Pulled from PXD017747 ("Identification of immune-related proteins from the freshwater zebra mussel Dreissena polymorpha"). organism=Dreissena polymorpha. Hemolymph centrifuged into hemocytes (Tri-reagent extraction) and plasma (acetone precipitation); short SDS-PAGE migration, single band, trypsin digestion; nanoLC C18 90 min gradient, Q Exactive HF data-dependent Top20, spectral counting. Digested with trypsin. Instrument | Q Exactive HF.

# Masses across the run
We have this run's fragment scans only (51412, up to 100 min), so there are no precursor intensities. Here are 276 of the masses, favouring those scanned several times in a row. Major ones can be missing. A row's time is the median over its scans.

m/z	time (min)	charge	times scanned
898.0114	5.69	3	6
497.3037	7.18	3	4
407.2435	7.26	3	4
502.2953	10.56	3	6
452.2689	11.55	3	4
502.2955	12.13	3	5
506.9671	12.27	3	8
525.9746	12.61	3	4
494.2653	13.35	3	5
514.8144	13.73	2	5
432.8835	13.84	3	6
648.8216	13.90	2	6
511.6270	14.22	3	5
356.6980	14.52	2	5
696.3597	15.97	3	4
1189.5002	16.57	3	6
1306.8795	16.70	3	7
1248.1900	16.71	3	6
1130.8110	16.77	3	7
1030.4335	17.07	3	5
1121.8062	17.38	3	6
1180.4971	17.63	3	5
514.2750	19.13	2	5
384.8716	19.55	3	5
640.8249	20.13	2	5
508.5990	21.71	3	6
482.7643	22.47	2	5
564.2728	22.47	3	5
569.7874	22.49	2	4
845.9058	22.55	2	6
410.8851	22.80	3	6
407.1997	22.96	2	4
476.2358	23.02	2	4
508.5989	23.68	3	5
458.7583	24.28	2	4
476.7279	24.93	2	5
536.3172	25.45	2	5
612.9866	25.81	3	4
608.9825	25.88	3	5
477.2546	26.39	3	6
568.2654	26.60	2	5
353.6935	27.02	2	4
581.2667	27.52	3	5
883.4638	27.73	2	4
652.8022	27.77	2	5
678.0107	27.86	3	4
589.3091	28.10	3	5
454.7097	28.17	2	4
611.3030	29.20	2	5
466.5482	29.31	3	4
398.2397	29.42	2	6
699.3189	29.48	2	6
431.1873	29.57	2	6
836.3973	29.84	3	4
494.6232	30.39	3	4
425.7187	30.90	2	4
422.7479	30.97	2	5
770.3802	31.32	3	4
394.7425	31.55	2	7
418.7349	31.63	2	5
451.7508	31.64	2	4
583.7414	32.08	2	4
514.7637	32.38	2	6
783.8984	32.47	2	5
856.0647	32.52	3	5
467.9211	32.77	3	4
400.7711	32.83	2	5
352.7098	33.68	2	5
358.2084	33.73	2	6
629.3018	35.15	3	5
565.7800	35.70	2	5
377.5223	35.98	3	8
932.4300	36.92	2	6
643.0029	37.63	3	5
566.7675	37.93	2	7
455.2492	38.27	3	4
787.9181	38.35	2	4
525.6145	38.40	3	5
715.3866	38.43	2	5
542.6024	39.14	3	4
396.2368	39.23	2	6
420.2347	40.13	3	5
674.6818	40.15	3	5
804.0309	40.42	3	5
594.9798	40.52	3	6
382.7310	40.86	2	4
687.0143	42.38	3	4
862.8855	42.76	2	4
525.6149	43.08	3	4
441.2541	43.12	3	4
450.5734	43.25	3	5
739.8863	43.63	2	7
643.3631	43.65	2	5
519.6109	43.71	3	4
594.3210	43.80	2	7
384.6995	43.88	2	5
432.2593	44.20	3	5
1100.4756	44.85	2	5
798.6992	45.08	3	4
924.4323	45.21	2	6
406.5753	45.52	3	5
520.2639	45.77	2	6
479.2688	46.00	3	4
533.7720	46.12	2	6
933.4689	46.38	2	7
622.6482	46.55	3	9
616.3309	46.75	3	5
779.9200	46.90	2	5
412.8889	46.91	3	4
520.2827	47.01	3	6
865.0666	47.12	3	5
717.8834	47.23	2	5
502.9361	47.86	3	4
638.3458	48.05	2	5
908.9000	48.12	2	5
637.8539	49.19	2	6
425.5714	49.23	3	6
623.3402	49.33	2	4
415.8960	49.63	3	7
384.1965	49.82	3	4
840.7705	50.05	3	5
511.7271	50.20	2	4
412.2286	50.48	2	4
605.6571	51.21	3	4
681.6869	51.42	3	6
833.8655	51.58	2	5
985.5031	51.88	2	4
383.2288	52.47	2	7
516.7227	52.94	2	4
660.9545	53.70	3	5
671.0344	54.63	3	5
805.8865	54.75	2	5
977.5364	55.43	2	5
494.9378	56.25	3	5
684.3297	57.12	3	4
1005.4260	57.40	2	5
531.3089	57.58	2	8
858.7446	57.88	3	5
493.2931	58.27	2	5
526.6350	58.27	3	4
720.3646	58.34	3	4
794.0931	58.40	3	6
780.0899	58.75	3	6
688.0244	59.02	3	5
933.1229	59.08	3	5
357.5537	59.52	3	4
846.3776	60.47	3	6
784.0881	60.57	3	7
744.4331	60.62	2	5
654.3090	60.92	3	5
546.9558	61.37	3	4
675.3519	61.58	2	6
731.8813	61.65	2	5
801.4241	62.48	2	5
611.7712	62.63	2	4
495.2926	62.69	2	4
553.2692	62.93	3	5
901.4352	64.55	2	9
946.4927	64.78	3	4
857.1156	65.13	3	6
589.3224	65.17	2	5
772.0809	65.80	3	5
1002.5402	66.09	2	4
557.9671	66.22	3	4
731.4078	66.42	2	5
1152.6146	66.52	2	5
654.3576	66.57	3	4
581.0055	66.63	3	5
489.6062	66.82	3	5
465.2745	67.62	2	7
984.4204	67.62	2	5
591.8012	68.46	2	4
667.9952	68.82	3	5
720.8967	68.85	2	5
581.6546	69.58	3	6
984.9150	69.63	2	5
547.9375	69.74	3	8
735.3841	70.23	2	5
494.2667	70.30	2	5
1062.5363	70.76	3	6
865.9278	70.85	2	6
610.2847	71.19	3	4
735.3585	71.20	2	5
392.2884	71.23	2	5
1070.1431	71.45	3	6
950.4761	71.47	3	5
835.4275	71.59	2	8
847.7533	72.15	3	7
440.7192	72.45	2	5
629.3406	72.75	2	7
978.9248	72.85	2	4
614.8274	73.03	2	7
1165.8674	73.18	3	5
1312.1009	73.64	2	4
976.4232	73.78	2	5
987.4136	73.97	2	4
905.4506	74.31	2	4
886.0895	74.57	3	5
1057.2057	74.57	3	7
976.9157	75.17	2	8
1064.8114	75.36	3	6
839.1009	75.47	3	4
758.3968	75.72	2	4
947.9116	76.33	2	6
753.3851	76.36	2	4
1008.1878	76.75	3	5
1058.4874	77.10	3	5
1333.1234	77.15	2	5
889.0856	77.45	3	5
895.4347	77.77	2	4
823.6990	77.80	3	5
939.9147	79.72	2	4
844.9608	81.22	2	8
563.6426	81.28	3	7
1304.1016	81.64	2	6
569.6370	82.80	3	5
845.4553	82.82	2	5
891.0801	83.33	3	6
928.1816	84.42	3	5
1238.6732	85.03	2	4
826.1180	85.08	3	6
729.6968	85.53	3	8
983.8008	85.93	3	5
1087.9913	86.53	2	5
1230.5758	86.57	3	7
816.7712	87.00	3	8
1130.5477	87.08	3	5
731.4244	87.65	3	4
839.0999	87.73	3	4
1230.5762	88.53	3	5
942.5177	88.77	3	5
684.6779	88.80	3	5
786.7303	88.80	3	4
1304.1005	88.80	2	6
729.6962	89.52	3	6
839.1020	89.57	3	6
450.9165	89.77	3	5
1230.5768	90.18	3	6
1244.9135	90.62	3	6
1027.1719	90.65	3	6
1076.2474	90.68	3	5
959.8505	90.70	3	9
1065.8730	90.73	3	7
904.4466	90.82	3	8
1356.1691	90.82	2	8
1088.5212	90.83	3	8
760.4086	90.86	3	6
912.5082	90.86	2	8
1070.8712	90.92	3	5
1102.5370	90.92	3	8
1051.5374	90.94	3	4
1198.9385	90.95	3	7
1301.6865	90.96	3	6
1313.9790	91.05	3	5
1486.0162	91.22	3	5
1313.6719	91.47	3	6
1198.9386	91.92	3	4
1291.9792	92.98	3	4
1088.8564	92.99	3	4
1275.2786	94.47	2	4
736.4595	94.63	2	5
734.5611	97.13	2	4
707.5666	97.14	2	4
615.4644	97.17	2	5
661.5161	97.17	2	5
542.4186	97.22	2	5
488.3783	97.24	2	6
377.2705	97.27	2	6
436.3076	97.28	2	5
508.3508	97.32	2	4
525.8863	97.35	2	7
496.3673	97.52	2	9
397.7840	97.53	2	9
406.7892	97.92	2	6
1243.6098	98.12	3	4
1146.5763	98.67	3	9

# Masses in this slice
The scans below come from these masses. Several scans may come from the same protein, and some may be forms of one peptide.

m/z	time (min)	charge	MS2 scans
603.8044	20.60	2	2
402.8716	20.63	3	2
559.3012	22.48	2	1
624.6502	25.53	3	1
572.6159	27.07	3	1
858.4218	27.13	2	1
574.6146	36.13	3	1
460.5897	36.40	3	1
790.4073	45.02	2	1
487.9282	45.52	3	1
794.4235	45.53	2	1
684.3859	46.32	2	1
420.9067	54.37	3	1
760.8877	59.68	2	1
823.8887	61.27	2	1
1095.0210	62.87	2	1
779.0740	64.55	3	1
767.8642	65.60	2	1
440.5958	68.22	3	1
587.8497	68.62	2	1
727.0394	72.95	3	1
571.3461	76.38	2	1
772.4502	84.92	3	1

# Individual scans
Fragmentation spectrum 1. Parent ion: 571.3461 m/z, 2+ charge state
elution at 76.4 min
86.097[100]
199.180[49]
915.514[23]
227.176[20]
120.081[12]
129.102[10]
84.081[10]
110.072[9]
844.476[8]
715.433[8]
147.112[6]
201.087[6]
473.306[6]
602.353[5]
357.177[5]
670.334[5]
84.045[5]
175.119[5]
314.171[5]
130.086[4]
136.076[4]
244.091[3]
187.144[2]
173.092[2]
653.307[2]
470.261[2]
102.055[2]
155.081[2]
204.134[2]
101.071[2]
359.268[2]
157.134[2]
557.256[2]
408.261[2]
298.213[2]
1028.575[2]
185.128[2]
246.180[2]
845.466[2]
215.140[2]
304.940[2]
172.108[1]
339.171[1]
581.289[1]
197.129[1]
Candidates, best first:
* LLAELENLVK - very high
From: Exocyst complex component 1 (DPMN_109913, A0A9D4KBF1)
Interpreted peaks:
* 86.097 = imm. L/I
* 199.180 = a2
* 915.514 = y8
* 227.176 = b2
* 129.102 = y1-18
* 84.081 = imm. K-17
* 844.476 = y7
* 715.433 = y6
* 147.112 = y1
* 201.087 = int AE
* 473.306 = y4
* 602.353 = y5
* 357.177 = int LEN
* 84.045 = imm. E-18
* 314.171 = int LAE
* 130.086 = y1-17
* 244.091 = int EN
* 173.092 = int AE-28
* 470.261 = int LENL
* 102.055 = imm. E
* 359.268 = y3
* 157.134 = int LA-28
* 298.213 = b3
* 185.128 = int LA
* 246.180 = y2

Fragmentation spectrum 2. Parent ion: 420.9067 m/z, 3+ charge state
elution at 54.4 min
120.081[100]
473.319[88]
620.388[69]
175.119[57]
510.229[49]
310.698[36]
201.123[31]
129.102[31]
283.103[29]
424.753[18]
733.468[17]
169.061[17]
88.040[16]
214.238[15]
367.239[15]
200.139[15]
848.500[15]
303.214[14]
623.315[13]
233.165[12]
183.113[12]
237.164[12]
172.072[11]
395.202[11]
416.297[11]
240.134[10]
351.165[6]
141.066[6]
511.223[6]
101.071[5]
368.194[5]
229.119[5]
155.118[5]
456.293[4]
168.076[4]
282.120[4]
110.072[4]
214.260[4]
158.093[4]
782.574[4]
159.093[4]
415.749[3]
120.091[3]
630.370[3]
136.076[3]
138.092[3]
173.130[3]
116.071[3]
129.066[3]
Candidates, best first:
* QGNIDLFGLKR - very high
From: EF-hand domain-containing protein (DPMN_051188, A0A9D4CHF6)
Interpreted peaks:
* 120.081 = imm. F
* 473.319 = y4
* 620.388 = y5
* 175.119 = y1
* 510.229 = b5-18
* 310.698 = y5^2
* 201.123 = int ID-28
* 283.103 = b3-17
* 424.753 = y7^2
* 733.468 = y6
* 169.061 = b2-17
* 88.040 = imm. D
* 367.239 = y6^2
* 200.139 = y3-17^2
* 848.500 = y7
* 303.214 = y2
* 623.315 = b6-18
* 237.164 = y4^2
* 172.072 = int GN
* 395.202 = b4-18
* 416.297 = y3
* 101.071 = a1
* 229.119 = int ID
* 456.293 = y4-17
* 168.076 = b2-18
* 282.120 = b3-18
* 158.093 = a2
* 415.749 = y7-18^2

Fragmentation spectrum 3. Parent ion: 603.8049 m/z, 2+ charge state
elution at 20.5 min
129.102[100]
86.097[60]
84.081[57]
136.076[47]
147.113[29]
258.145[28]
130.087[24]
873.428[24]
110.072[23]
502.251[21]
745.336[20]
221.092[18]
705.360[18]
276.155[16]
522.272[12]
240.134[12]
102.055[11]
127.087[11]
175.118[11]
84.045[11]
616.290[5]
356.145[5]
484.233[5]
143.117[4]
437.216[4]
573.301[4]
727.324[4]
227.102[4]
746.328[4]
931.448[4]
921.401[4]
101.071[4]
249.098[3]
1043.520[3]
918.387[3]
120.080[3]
Candidates, best first:
* YGIKENPEEK - very high
From: EF-hand domain-containing protein (DPMN_051188, A0A9D4CHF6)
Interpreted peaks:
* 129.102 = y1-18
* 86.097 = imm. L/I
* 84.081 = imm. K-17
* 136.076 = imm. Y
* 147.113 = y1
* 258.145 = y2-18
* 130.087 = y1-17
* 873.428 = y7
* 502.251 = y4
* 745.336 = y6
* 221.092 = b2
* 705.360 = b6
* 276.155 = y2
* 522.272 = y9^2
* 102.055 = imm. E
* 84.045 = imm. E-18
* 616.290 = y5
* 356.145 = int PEE
* 484.233 = y4-18
* 437.216 = y7^2
* 573.301 = b5-18
* 727.324 = y6-18
* 227.102 = int PE
* 931.448 = b8

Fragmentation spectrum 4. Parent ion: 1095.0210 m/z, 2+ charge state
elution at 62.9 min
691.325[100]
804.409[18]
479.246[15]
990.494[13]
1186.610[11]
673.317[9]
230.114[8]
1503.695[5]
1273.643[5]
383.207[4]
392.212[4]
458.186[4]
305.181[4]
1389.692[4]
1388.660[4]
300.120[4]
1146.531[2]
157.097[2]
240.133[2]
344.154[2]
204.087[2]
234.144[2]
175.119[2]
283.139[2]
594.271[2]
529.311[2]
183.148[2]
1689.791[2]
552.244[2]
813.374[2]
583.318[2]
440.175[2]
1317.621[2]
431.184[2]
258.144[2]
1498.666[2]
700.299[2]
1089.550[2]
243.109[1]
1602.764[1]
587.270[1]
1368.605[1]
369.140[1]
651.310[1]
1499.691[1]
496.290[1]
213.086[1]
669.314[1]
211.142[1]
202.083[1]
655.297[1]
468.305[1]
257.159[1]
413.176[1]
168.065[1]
Candidates, best first:
* GVTQNSVDDSPVWIPDSSASK - very high
From: Pleckstrin homology domain-containing family F member 2 (DPMN_015284, A0A9D4S3H6)
Interpreted peaks:
* 691.325 = y7
* 804.409 = y8
* 479.246 = y5
* 990.494 = y9
* 1186.610 = y11
* 673.317 = y7-18
* 230.114 = int TQ
* 1503.695 = y14
* 1273.643 = y12
* 383.207 = int PVW
* 392.212 = y4
* 458.186 = int PDSSA
* 305.181 = y3
* 1388.660 = y13
* 300.120 = int DSP
* 157.097 = b2
* 240.133 = b3-18
* 344.154 = int TQN
* 234.144 = y2
* 594.271 = y6
* 183.148 = int IP-28
* 1689.791 = y16
* 258.144 = b3
* 1089.550 = y10
* 243.109 = int QN
* 1602.764 = y15
* 1368.605 = b13-17
* 496.290 = int PVWI
* 213.086 = int PD
* 669.314 = b7-17
* 211.142 = int IP
* 202.083 = int NS

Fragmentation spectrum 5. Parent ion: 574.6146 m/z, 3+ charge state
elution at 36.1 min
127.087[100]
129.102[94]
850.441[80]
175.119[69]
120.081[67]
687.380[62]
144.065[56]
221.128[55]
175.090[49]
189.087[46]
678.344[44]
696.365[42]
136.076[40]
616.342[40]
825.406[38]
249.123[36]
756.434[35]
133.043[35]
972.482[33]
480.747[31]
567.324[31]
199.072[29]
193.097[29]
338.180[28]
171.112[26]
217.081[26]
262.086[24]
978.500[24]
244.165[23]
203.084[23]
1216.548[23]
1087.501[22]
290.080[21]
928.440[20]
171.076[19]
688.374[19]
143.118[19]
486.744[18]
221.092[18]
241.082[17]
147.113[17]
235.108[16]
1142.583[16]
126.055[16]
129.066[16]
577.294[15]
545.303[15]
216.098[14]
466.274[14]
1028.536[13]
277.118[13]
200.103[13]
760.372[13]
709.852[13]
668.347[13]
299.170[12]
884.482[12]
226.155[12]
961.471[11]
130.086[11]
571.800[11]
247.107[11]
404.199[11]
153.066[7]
Candidates, best first:
* AMTFENGSQGGERLPK - very high
From: Uncharacterized protein (DPMN_027131, A0A9D4LUP3)
Interpreted peaks:
* 129.102 = y1-18
* 120.081 = imm. F
* 175.090 = a2
* 756.434 = y7
* 244.165 = y2
* 203.084 = b2
* 147.113 = y1
* 1142.583 = y11
* 1028.536 = y10
* 760.372 = y14^2
* 709.852 = y13^2
* 884.482 = y8
* 226.155 = y2-18
* 130.086 = y1-17
* 571.800 = y11^2
Probably co-isolated: DTC[+57.0215]EEDFEETKYR (3+, m/z 574.57): y1 175.119, b2 217.081, y2 338.180, y3 466.274, y4 567.324, y5 696.365, y6 825.406, y8 1087.501, y9 1216.548

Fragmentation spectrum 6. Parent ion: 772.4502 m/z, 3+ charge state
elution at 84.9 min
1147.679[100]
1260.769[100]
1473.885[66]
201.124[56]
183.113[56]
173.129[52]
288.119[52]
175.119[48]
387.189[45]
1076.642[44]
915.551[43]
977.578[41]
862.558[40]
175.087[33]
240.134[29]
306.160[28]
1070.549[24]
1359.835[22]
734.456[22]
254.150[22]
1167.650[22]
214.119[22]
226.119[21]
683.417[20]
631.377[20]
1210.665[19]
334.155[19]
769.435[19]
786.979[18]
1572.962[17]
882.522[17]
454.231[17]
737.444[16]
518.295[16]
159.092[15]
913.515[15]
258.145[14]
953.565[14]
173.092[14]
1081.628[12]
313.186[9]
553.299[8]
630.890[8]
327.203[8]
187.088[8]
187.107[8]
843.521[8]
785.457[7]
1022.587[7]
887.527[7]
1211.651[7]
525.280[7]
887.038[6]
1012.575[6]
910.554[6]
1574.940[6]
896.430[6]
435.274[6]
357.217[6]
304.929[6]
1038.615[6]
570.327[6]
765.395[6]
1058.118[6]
Candidates, best first:
* VTADVGSLVNVLAVDKSVLLFR - very high
From: Uncharacterized protein (DPMN_108715, A0A9D4K9F4)
Interpreted peaks:
* 1147.679 = y10
* 1260.769 = y11
* 1473.885 = y13
* 201.124 = b2
* 183.113 = b2-18
* 173.129 = a2
* 288.119 = int TAD
* 175.119 = y1
* 387.189 = b4
* 1076.642 = y9
* 915.551 = y17^2
* 977.578 = y8
* 862.558 = y7
* 240.134 = int GSL-18
* 1359.835 = y12
* 734.456 = y6
* 254.150 = b3-18
* 214.119 = int VN
* 786.979 = y14^2
* 1572.962 = y14
* 737.444 = y13^2
* 258.145 = int GSL
* 173.092 = int TA
* 313.186 = int VNV
* 630.890 = y11^2
* 327.203 = int LVN
* 187.107 = int SV
* 843.521 = y15^2
* 1022.587 = y19^2
* 887.038 = y16^2
* 435.274 = y3
* 357.217 = int VGSL
* 1058.118 = y20^2

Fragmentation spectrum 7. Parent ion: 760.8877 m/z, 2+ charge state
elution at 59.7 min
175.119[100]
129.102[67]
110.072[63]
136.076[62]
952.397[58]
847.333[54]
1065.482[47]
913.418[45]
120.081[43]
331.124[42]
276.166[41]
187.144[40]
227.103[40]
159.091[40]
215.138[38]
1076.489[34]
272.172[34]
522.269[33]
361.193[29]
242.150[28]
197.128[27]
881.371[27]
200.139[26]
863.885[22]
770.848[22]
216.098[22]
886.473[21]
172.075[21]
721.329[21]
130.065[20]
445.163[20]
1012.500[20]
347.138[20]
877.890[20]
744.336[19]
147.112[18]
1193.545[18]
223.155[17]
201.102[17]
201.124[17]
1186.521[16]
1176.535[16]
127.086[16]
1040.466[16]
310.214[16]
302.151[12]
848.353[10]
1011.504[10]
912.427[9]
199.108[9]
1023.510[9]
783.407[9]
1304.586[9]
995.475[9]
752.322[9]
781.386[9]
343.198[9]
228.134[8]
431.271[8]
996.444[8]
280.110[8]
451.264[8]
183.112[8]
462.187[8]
Candidates, best first:
* ITIQLAEDDSYPR - high
From: Exocyst complex component 1 (DPMN_109913, A0A9D4KBF1)
Interpreted peaks:
* 175.119 = y1
* 136.076 = imm. Y
* 952.397 = y8
* 1065.482 = y9
* 187.144 = a2
* 215.138 = b2
* 272.172 = y2
* 522.269 = y4
* 197.128 = b2-18
* 881.371 = y7
* 1193.545 = y10
* 1176.535 = y10-17
* 310.214 = b3-18
* 752.322 = y6
* 343.198 = int TIQ

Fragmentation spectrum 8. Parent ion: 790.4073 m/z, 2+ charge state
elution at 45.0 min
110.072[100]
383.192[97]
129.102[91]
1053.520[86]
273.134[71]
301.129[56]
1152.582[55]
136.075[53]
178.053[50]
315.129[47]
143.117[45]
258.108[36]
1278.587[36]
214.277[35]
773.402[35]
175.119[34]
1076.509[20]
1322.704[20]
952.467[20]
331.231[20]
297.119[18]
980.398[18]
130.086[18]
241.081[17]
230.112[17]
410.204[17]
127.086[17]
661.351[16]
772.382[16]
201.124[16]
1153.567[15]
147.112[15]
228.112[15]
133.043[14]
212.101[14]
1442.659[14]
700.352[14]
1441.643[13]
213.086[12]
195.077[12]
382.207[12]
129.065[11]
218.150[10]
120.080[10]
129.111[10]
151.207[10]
Candidates, best first:
* QEGIVTYQNSELAK - high
From: RRM domain-containing protein (DPMN_169641, A0A9D4DV07)
Interpreted peaks:
* 129.102 = y1-18
* 1053.520 = y9
* 1152.582 = y10
* 136.075 = imm. Y
* 315.129 = b3
* 258.108 = b2
* 1322.704 = y12
* 952.467 = y8
* 331.231 = y3
* 297.119 = b3-18
* 130.086 = y1-17
* 241.081 = b2-17
* 230.112 = a2
* 410.204 = b4-18
* 661.351 = y6
* 772.382 = y7-17
* 201.124 = y2-17
* 147.112 = y1
* 218.150 = y2

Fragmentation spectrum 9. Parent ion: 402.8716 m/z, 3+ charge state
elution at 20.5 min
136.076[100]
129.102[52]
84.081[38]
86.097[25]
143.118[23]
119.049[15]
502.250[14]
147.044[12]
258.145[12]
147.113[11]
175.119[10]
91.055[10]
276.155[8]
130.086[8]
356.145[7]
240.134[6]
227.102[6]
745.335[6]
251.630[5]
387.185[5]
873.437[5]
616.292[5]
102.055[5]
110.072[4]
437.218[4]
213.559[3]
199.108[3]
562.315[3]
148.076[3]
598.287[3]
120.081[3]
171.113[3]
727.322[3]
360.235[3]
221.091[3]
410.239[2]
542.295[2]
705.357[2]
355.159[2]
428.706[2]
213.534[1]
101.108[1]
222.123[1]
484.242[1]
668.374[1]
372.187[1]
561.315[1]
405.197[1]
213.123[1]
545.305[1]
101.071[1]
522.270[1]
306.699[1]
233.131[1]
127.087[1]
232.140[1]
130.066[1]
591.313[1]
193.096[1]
Same neutral mass as scan 3, at another charge and at about the same time. Recurring here: scan 3's y1, y2, y4, y5, y6, y7, y7^2 and y9^2.
Candidates, best first:
* YGIKENPEEK - very high
From: EF-hand domain-containing protein (DPMN_051188, A0A9D4CHF6)
Interpreted peaks:
* 136.076 = imm. Y
* 129.102 = y1-18
* 84.081 = imm. K-17
* 86.097 = imm. L/I
* 143.118 = int GI-28
* 502.250 = y4
* 258.145 = y2-18
* 147.113 = y1
* 276.155 = y2
* 130.086 = y1-17
* 356.145 = int PEE
* 227.102 = int PE
* 745.335 = y6
* 251.630 = y4^2
* 387.185 = y3-18
* 873.437 = y7
* 616.292 = y5
* 102.055 = imm. E
* 437.218 = y7^2
* 199.108 = int PE-28
* 598.287 = y5-18
* 171.113 = int GI
* 727.322 = y6-18
* 221.091 = b2
* 705.357 = b6
* 428.706 = y7-17^2
* 101.108 = imm. K
* 484.242 = y4-18
* 372.187 = int KEN
* 405.197 = y3
* 522.270 = y9^2
* 130.066 = y2-17^2
* 591.313 = b5
* 193.096 = a2

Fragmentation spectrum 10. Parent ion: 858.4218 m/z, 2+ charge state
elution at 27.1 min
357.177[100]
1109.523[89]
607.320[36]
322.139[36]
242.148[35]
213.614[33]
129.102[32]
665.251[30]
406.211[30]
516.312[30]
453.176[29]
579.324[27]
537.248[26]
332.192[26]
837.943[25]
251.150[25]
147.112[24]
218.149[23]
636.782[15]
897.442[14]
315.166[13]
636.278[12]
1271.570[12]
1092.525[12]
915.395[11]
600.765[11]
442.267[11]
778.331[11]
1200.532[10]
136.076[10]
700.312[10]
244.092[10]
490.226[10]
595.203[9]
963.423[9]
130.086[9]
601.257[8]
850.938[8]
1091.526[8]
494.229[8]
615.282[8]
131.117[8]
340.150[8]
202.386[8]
Candidates, best first:
* LQDIHPDHEDAINAK - very high
From: Uncharacterized protein (DPMN_194383, A0A9D3Y057)
Interpreted peaks:
* 357.177 = b3
* 1109.523 = y10
* 607.320 = b5
* 242.148 = b2
* 129.102 = y1-18
* 665.251 = int PDHEDA
* 516.312 = y5
* 579.324 = a5
* 332.192 = y3
* 251.150 = int IH
* 147.112 = y1
* 218.149 = y2
* 636.782 = b11^2+i
* 897.442 = y8
* 315.166 = y3-17
* 636.278 = b11^2
* 1271.570 = b11
* 600.765 = b10^2
* 1200.532 = b10
* 244.092 = int QD
* 130.086 = y1-17
* 1091.526 = y10-18
* 615.282 = y11-17^2
* 340.150 = b3-17

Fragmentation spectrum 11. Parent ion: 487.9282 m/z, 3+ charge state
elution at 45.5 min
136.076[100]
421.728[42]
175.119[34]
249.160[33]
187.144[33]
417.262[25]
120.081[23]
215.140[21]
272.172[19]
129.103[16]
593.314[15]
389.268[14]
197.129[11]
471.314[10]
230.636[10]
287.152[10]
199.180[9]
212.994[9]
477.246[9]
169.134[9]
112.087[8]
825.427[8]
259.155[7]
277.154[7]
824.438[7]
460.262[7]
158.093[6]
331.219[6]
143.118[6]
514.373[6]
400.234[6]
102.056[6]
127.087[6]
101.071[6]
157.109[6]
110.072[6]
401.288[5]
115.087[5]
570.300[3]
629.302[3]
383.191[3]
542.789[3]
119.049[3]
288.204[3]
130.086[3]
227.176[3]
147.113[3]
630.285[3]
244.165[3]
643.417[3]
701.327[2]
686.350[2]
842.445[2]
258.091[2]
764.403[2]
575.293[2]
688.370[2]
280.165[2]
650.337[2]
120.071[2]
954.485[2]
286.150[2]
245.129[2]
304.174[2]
Candidates, best first:
* YLTLEPVADERR - very high
From: FF domain-containing protein (DPMN_169314, A0A9D4J0F5)
Interpreted peaks:
* 136.076 = imm. Y
* 421.728 = y7^2
* 175.119 = y1
* 249.160 = a2
* 187.144 = int LT-28
* 215.140 = int LT
* 593.314 = y10^2
* 197.129 = int PV
* 230.636 = y3^2
* 477.246 = y8-18^2
* 169.134 = int PV-28
* 112.087 = imm. R-17
* 825.427 = y7-17
* 277.154 = b2
* 824.438 = y7-18
* 460.262 = y3
* 158.093 = y1-17
* 331.219 = y2
* 102.056 = imm. E
* 157.109 = y1-18
* 629.302 = y5-17
* 383.191 = int PVAD
* 542.789 = y9^2
* 842.445 = y7
* 575.293 = y4
* 286.150 = int ER

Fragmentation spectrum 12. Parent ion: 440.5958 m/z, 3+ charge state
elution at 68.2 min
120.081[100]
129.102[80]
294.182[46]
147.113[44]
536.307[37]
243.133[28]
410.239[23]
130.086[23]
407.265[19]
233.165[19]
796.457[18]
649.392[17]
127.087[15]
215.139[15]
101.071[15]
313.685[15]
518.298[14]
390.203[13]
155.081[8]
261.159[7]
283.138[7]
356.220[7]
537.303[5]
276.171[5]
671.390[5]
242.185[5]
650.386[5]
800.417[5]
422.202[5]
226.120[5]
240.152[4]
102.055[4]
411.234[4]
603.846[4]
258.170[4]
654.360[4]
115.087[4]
Candidates, best first:
* LKGPQFIELFK - very high
From: RRM domain-containing protein (DPMN_169641, A0A9D4DV07)
Interpreted peaks:
* 120.081 = imm. F
* 129.102 = y1-18
* 294.182 = y2
* 147.113 = y1
* 536.307 = y4
* 243.133 = int IE
* 130.086 = y1-17
* 407.265 = y3
* 233.165 = int FI-28
* 796.457 = y6
* 649.392 = y5
* 127.087 = int GP-28
* 215.139 = int IE-28
* 101.071 = imm. Q
* 518.298 = y4-18
* 390.203 = int FIE
* 155.081 = int GP
* 261.159 = int FI
* 283.138 = int GPQ
* 356.220 = int IEL
* 276.171 = y2-18
* 671.390 = b6
* 242.185 = b2
* 226.120 = int PQ
* 102.055 = imm. E
* 411.234 = int KGPQ
* 603.846 = y10^2
* 654.360 = b6-17

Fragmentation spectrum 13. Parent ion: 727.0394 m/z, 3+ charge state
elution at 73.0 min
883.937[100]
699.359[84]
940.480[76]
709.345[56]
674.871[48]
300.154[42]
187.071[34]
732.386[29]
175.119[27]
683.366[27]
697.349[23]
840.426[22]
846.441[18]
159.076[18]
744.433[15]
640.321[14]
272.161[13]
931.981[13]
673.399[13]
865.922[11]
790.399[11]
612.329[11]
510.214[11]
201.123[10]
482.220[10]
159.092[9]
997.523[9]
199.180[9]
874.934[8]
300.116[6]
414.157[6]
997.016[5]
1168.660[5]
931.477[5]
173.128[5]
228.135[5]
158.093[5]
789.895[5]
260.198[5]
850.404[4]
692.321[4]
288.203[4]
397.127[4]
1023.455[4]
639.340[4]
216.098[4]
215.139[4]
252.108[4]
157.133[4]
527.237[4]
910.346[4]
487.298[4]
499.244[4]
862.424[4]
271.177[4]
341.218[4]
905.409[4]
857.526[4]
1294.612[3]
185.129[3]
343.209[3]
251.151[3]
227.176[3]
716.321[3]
Candidates, best first:
* DAILSTDDYGRDLASVQALR - very high
From: Uncharacterized protein (DPMN_194383, A0A9D3Y057)
Interpreted peaks:
* 883.937 = y16^2
* 940.480 = y17^2
* 674.871 = y12^2
* 300.154 = b3
* 187.071 = b2
* 732.386 = y13^2
* 175.119 = y1
* 840.426 = y15^2
* 159.076 = a2
* 744.433 = y7
* 272.161 = a3
* 673.399 = y6
* 201.123 = int LS
* 997.523 = y18^2+i
* 199.180 = int IL-28
* 874.934 = y16-18^2
* 997.016 = y18^2
* 931.477 = y17-18^2
* 173.128 = int LS-28
* 228.135 = int VQ
* 158.093 = y1-17
* 789.895 = y14^2
* 288.203 = y2
* 157.133 = int AI-28
* 487.298 = y4
* 271.177 = y2-17
* 857.526 = y8
* 185.129 = int AI
* 227.176 = int IL

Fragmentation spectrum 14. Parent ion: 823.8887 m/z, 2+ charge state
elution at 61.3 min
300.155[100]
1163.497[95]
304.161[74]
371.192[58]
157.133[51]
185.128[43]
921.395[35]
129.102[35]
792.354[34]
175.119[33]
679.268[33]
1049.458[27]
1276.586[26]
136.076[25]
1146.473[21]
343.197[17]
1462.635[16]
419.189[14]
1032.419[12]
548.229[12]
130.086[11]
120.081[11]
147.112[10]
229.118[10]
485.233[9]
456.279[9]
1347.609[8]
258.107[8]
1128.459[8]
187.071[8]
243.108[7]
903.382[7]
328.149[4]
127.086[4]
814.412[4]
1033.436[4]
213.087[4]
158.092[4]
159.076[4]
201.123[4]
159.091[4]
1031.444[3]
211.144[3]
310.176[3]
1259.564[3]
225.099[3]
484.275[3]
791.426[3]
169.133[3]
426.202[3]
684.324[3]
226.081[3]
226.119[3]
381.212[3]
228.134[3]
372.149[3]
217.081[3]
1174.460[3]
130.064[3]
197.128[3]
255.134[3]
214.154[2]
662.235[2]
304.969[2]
Candidates, best first:
* ALDAINQEIMEDER - very high
From: EF-hand domain-containing protein (DPMN_051188, A0A9D4CHF6)
Interpreted peaks:
* 300.155 = b3
* 1163.497 = y9
* 304.161 = y2
* 371.192 = b4
* 157.133 = a2
* 185.128 = b2
* 921.395 = y7
* 792.354 = y6
* 175.119 = y1
* 679.268 = y5
* 1049.458 = y8
* 1276.586 = y10
* 1146.473 = y9-17
* 343.197 = a4
* 1462.635 = y12
* 419.189 = y3
* 1032.419 = y8-17
* 548.229 = y4
* 229.118 = int LD
* 485.233 = int INQE
* 456.279 = a5
* 1347.609 = y11
* 258.107 = int QE
* 187.071 = int DA
* 243.108 = int NQ
* 903.382 = y7-18
* 158.092 = y1-17
* 159.076 = int DA-28
* 201.123 = int LD-28
* 1031.444 = y8-18
* 1259.564 = y10-17
* 484.275 = b5
* 228.134 = int IN
* 372.149 = int NQE

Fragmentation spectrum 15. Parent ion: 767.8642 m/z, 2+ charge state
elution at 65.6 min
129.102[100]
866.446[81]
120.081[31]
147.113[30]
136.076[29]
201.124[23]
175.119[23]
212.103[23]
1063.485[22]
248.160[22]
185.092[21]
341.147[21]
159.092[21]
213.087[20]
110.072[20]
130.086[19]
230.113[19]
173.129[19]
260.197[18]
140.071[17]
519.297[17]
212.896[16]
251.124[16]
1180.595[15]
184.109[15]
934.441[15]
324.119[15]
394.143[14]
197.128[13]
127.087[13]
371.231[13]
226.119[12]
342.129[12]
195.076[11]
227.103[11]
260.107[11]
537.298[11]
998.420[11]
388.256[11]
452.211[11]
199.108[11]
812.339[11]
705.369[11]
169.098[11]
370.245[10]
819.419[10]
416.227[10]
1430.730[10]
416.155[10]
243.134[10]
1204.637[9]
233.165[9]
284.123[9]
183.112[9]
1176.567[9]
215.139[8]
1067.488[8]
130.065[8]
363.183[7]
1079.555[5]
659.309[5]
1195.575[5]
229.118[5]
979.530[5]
Candidates, best first:
* QTEIEDNWMQLK - very high
From: Uncharacterized protein (DPMN_194383, A0A9D3Y057)
Interpreted peaks:
* 129.102 = y1-18
* 147.113 = y1
* 212.103 = b2-18
* 1063.485 = y8
* 341.147 = b3-18
* 159.092 = imm. W
* 213.087 = b2-17
* 130.086 = y1-17
* 230.113 = b2
* 260.197 = y2
* 519.297 = y4
* 934.441 = y7
* 371.231 = y3-17
* 342.129 = b3-17
* 998.420 = b8-18
* 388.256 = y3
* 812.339 = b7-18
* 705.369 = y5
* 370.245 = y3-18
* 819.419 = y6
* 416.155 = int DNW
* 1176.567 = y9

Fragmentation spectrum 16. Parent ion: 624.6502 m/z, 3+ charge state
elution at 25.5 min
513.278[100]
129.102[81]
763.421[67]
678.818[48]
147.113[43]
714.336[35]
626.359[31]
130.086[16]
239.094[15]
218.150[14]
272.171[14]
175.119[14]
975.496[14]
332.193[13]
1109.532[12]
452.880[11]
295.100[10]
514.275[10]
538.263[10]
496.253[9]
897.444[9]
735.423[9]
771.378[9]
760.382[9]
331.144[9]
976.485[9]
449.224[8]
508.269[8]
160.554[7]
Compared with scan 10, the neutral mass is about 156.10 Da heavier. Recurring here: scan 10's y1, y2, y3, y8 and y10. Moved by the same mass, divided by the ion's charge: scan 10's b3 to 513.278 (b4 here), b5 to 763.421 (b6 here), b10^2 to 678.818 (b11^2 here), b11^2 to 714.336 (b12^2 here).
Candidates, best first:
* RLQDIHPDHEDAINAK - very high
From: Uncharacterized protein (DPMN_194383, A0A9D3Y057)
Interpreted peaks:
* 513.278 = b4
* 129.102 = y1-18
* 763.421 = b6
* 678.818 = b11^2
* 147.113 = y1
* 714.336 = b12^2
* 626.359 = b5
* 130.086 = y1-17
* 218.150 = y2
* 975.496 = b8
* 332.193 = y3
* 1109.532 = y10
* 496.253 = b4-17
* 897.444 = y8
* 735.423 = a6
* 760.382 = y7
* 449.224 = y8^2

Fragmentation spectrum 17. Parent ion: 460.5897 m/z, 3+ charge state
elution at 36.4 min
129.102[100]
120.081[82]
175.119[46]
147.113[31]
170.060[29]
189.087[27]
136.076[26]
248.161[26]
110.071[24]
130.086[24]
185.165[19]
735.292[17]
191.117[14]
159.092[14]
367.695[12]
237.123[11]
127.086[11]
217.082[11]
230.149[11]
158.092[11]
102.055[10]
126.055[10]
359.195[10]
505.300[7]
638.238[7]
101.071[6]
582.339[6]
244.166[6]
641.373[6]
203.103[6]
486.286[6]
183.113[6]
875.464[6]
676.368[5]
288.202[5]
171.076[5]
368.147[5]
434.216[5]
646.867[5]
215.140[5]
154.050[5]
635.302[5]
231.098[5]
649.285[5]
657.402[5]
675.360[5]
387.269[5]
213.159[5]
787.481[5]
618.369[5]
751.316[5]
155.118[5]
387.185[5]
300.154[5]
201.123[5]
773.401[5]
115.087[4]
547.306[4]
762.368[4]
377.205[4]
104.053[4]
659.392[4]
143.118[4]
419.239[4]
Candidates, best first:
* SEFRELLKETK - very high
From: FF domain-containing protein (DPMN_169314, A0A9D4J0F5)
Interpreted peaks:
* 129.102 = y1-18
* 120.081 = imm. F
* 147.113 = y1
* 189.087 = a2
* 248.161 = y2
* 130.086 = y1-17
* 217.082 = b2
* 230.149 = y2-18
* 102.055 = imm. E
* 359.195 = y3-18
* 505.300 = y4
* 582.339 = y9^2
* 875.464 = b7
* 646.867 = y10^2
* 377.205 = y3

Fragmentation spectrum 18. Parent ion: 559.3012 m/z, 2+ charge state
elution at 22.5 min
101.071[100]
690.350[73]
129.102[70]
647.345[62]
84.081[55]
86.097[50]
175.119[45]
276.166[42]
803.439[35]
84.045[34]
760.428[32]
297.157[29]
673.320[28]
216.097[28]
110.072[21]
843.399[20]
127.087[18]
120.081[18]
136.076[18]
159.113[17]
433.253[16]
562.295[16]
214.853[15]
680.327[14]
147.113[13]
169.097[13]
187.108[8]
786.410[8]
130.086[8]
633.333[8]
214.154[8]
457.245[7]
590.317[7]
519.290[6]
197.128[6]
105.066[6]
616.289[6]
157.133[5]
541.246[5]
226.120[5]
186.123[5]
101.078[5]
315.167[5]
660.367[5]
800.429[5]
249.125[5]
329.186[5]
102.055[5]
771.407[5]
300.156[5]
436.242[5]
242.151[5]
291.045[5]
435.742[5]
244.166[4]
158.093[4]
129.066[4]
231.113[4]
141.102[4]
Candidates, best first:
* VSQLGAESK[+43.0058]R - high
From: Uncharacterized protein (DPMN_194383, A0A9D3Y057)
Interpreted peaks:
* 101.071 = imm. Q
* 690.350 = y6
* 86.097 = imm. L/I
* 175.119 = y1
* 803.439 = y7
* 84.045 = imm. E-18
* 297.157 = b3-18
* 159.113 = a2
* 433.253 = y3
* 562.295 = y4
* 169.097 = b2-18
* 187.108 = b2
* 786.410 = y7-17
* 633.333 = y5
* 457.245 = y8-18^2
* 315.167 = b3
* 102.055 = imm. E
* 242.151 = int LGA
* 158.093 = y1-17

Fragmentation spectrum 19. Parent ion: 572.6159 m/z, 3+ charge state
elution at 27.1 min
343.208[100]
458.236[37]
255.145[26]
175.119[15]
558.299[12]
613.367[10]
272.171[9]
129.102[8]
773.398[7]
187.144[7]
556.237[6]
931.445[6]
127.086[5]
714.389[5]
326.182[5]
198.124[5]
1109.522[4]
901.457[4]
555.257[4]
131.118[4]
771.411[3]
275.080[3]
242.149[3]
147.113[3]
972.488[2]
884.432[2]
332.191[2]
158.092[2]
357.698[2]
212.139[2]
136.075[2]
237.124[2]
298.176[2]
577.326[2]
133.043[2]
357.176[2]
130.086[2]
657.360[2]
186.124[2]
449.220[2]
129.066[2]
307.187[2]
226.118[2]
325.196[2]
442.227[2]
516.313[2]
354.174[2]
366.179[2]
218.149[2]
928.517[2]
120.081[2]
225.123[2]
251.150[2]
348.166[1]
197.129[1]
Same neutral mass as scan 10, in a different charge state and at about the same time. The peaks in common include that scan's b2, b3, y1, y2, y3, y5 and y10.
Candidates, best first:
* LQDIHPDHEDAINAK - high
From: Uncharacterized protein (DPMN_194383, A0A9D3Y057)
Interpreted peaks:
* 129.102 = y1-18
* 1109.522 = y10
* 555.257 = y10^2
* 242.149 = b2
* 147.113 = y1
* 332.191 = y3
* 357.176 = b3
* 130.086 = y1-17
* 449.220 = y8^2
* 516.313 = y5
* 218.149 = y2
* 225.123 = b2-17

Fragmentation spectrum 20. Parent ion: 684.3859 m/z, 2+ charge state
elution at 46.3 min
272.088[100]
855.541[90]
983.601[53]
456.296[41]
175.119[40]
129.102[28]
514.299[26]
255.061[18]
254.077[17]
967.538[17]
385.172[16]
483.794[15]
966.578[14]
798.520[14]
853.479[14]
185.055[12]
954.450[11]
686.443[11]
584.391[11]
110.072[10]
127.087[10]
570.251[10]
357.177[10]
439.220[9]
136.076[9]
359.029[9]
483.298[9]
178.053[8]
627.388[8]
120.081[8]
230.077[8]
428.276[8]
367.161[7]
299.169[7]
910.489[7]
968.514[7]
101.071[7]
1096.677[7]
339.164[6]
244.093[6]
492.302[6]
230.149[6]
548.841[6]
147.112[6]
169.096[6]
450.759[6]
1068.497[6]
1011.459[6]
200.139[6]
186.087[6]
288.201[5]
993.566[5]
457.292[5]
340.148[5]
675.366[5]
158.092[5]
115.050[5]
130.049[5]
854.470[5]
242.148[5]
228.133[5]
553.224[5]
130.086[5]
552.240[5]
Candidates, best first: no confident match

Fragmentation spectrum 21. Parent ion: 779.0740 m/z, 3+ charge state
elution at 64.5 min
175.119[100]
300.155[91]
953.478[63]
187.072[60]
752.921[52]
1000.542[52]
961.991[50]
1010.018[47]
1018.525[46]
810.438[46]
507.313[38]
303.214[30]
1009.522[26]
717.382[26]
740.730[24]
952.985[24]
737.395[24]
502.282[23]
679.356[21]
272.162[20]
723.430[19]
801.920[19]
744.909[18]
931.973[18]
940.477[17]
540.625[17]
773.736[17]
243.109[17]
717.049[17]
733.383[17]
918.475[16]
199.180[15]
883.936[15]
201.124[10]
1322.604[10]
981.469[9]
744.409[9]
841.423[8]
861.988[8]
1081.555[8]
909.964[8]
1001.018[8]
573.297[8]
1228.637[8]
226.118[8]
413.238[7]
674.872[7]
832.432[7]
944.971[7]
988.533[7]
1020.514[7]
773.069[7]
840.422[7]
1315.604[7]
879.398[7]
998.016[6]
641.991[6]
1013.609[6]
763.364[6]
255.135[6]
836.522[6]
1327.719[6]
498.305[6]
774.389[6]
Relative to scan 13, the neutral mass is about 156.10 Da heavier. Recurring here: scan 13's b2, b3 and y1. Shifted by that mass, divided by the ion's charge: scan 13's y8 to 1013.609 (y9 here), y12^2 to 752.921 (y13^2 here), y13^2 to 810.438 (y14^2 here), y15^2 to 918.475 (y16^2 here), y16^2 to 961.991 (y17^2 here).
Candidates, best first:
* DAILSTDDYGRDLASVQALRR - high
From: Uncharacterized protein (DPMN_194383, A0A9D3Y057)
Interpreted peaks:
* 175.119 = y1
* 300.155 = b3
* 953.478 = y17-17^2
* 187.072 = b2
* 752.921 = y13^2
* 961.991 = y17^2
* 1010.018 = y18-17^2
* 1018.525 = y18^2
* 810.438 = y14^2
* 507.313 = y9^2
* 1009.522 = y18-18^2
* 717.382 = y19^3+i
* 740.730 = y20^3
* 952.985 = y17-18^2
* 679.356 = y18^3
* 272.162 = a3
* 801.920 = y14-17^2
* 717.049 = y19^3
* 918.475 = y16^2
* 201.124 = int LS
* 1322.604 = b12
* 744.409 = y13-17^2
* 909.964 = y16-17^2
* 413.238 = b4
* 773.069 = precursor-18^3
* 1013.609 = y9
* 498.305 = y4-17

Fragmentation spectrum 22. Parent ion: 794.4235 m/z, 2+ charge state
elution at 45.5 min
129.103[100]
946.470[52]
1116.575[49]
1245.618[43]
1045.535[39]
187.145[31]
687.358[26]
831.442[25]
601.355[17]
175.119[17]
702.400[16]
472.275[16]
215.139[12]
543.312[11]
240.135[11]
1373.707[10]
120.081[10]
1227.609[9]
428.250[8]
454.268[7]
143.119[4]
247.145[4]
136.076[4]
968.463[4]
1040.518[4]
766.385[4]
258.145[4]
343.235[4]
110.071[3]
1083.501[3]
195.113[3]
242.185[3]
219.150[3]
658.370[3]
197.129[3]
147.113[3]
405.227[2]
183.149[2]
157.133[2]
Candidates, best first:
* TLKEAVDETPVVMR - very high
From: Uncharacterized protein (DPMN_027131, A0A9D4LUP3)
Interpreted peaks:
* 946.470 = y8
* 1116.575 = y10
* 1245.618 = y11
* 1045.535 = y9
* 187.145 = a2
* 687.358 = y12^2
* 831.442 = y7
* 601.355 = y5
* 175.119 = y1
* 702.400 = y6
* 472.275 = b4
* 215.139 = b2
* 543.312 = b5
* 240.135 = int KE-18
* 1373.707 = y12
* 1227.609 = y11-18
* 428.250 = int KEAV
* 454.268 = b4-18
* 258.145 = int KE
* 343.235 = b3
* 242.185 = int LK
* 197.129 = b2-18
* 405.227 = y3

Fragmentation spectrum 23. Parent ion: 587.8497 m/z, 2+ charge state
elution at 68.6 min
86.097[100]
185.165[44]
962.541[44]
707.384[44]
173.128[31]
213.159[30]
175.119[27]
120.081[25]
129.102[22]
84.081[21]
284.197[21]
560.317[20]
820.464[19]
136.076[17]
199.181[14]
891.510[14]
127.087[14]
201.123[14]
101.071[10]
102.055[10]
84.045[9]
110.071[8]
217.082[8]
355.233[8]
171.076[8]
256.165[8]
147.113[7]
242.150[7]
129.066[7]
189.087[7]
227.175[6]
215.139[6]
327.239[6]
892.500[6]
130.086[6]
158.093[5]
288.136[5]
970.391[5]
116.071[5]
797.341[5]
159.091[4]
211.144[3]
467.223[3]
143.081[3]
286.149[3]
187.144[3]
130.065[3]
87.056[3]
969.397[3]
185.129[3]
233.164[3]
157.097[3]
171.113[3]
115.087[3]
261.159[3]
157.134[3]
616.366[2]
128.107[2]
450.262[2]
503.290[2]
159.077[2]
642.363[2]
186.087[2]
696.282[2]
Candidates, best first:
* LVAAIFGSIQR - very high
From: Exocyst complex component 1 (DPMN_109913, A0A9D4KBF1)
Interpreted peaks:
* 86.097 = imm. L/I
* 185.165 = a2
* 962.541 = y9
* 707.384 = y6
* 173.128 = int SI-28
* 213.159 = b2
* 175.119 = y1
* 120.081 = imm. F
* 284.197 = b3
* 560.317 = y5
* 820.464 = y7
* 891.510 = y8
* 201.123 = int SI
* 101.071 = imm. Q
* 84.045 = imm. Q-17
* 355.233 = b4
* 256.165 = int AAI
* 242.150 = int IQ
* 327.239 = a4
* 158.093 = y1-17
* 143.081 = int AA
* 286.149 = y2-17
* 185.129 = int AI
* 233.164 = int IF-28
* 171.113 = int VA
* 115.087 = int AA-28
* 261.159 = int IF
* 157.134 = int AI-28
* 503.290 = y4

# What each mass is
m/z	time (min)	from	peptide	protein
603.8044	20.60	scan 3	YGIKENPEEK	EF-hand domain-containing protein (A0A9D4CHF6)
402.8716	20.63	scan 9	YGIKENPEEK	EF-hand domain-containing protein (A0A9D4CHF6)
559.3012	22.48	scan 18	VSQLGAESK[+43.0058]R	Uncharacterized protein (A0A9D3Y057)
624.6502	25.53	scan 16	RLQDIHPDHEDAINAK	Uncharacterized protein (A0A9D3Y057)
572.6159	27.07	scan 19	LQDIHPDHEDAINAK	Uncharacterized protein (A0A9D3Y057)
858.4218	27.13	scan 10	LQDIHPDHEDAINAK	Uncharacterized protein (A0A9D3Y057)
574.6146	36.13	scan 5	AMTFENGSQGGERLPK	Uncharacterized protein (A0A9D4LUP3)
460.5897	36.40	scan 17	SEFRELLKETK	FF domain-containing protein (A0A9D4J0F5)
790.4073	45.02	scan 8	QEGIVTYQNSELAK	RRM domain-containing protein (A0A9D4DV07)
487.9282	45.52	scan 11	YLTLEPVADERR	FF domain-containing protein (A0A9D4J0F5)
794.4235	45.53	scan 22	TLKEAVDETPVVMR	Uncharacterized protein (A0A9D4LUP3)
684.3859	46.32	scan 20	unknown	-
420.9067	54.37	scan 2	QGNIDLFGLKR	EF-hand domain-containing protein (A0A9D4CHF6)
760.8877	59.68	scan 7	ITIQLAEDDSYPR	Exocyst complex component 1 (A0A9D4KBF1)
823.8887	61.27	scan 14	ALDAINQEIMEDER	EF-hand domain-containing protein (A0A9D4CHF6)
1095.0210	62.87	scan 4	GVTQNSVDDSPVWIPDSSASK	Pleckstrin homology domain-containing family F member 2 (A0A9D4S3H6)
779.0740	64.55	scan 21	DAILSTDDYGRDLASVQALRR	Uncharacterized protein (A0A9D3Y057)
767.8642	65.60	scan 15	QTEIEDNWMQLK	Uncharacterized protein (A0A9D3Y057)
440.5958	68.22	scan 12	LKGPQFIELFK	RRM domain-containing protein (A0A9D4DV07)
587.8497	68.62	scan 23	LVAAIFGSIQR	Exocyst complex component 1 (A0A9D4KBF1)
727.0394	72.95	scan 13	DAILSTDDYGRDLASVQALR	Uncharacterized protein (A0A9D3Y057)
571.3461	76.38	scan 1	LLAELENLVK	Exocyst complex component 1 (A0A9D4KBF1)
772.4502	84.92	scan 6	VTADVGSLVNVLAVDKSVLLFR	Uncharacterized protein (A0A9D4K9F4)

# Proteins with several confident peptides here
- Scans 1, 7 and 23: 3 peptides of Exocyst complex component 1 (DPMN_109913, A0A9D4KBF1). These scans cover residues 62-71, 340-352 and 503-513 of its 692 residues.
- Scans 2, 3, 9 and 14: 3 peptides of EF-hand domain-containing protein (DPMN_051188, A0A9D4CHF6). These scans cover residues 44-67 and 93-103 of its 178 residues.
- Scans 5 and 22: 2 peptides of Uncharacterized protein (DPMN_027131, A0A9D4LUP3). These scans cover residues 50-63 and 108-123 of its 253 residues.
- Scans 8 and 12: 2 peptides of RRM domain-containing protein (DPMN_169641, A0A9D4DV07). These scans cover residues 30-40 and 62-75 of its 239 residues.
- Scans 10, 13, 15, 16, 18, 19 and 21: 6 peptides of Uncharacterized protein (DPMN_194383, A0A9D3Y057). These scans cover residues 158-178 and 194-230 of its 295 residues.
- Scans 11 and 17: 2 peptides of FF domain-containing protein (DPMN_169314, A0A9D4J0F5). These scans cover residues 228-238 and 268-279 of its 309 residues.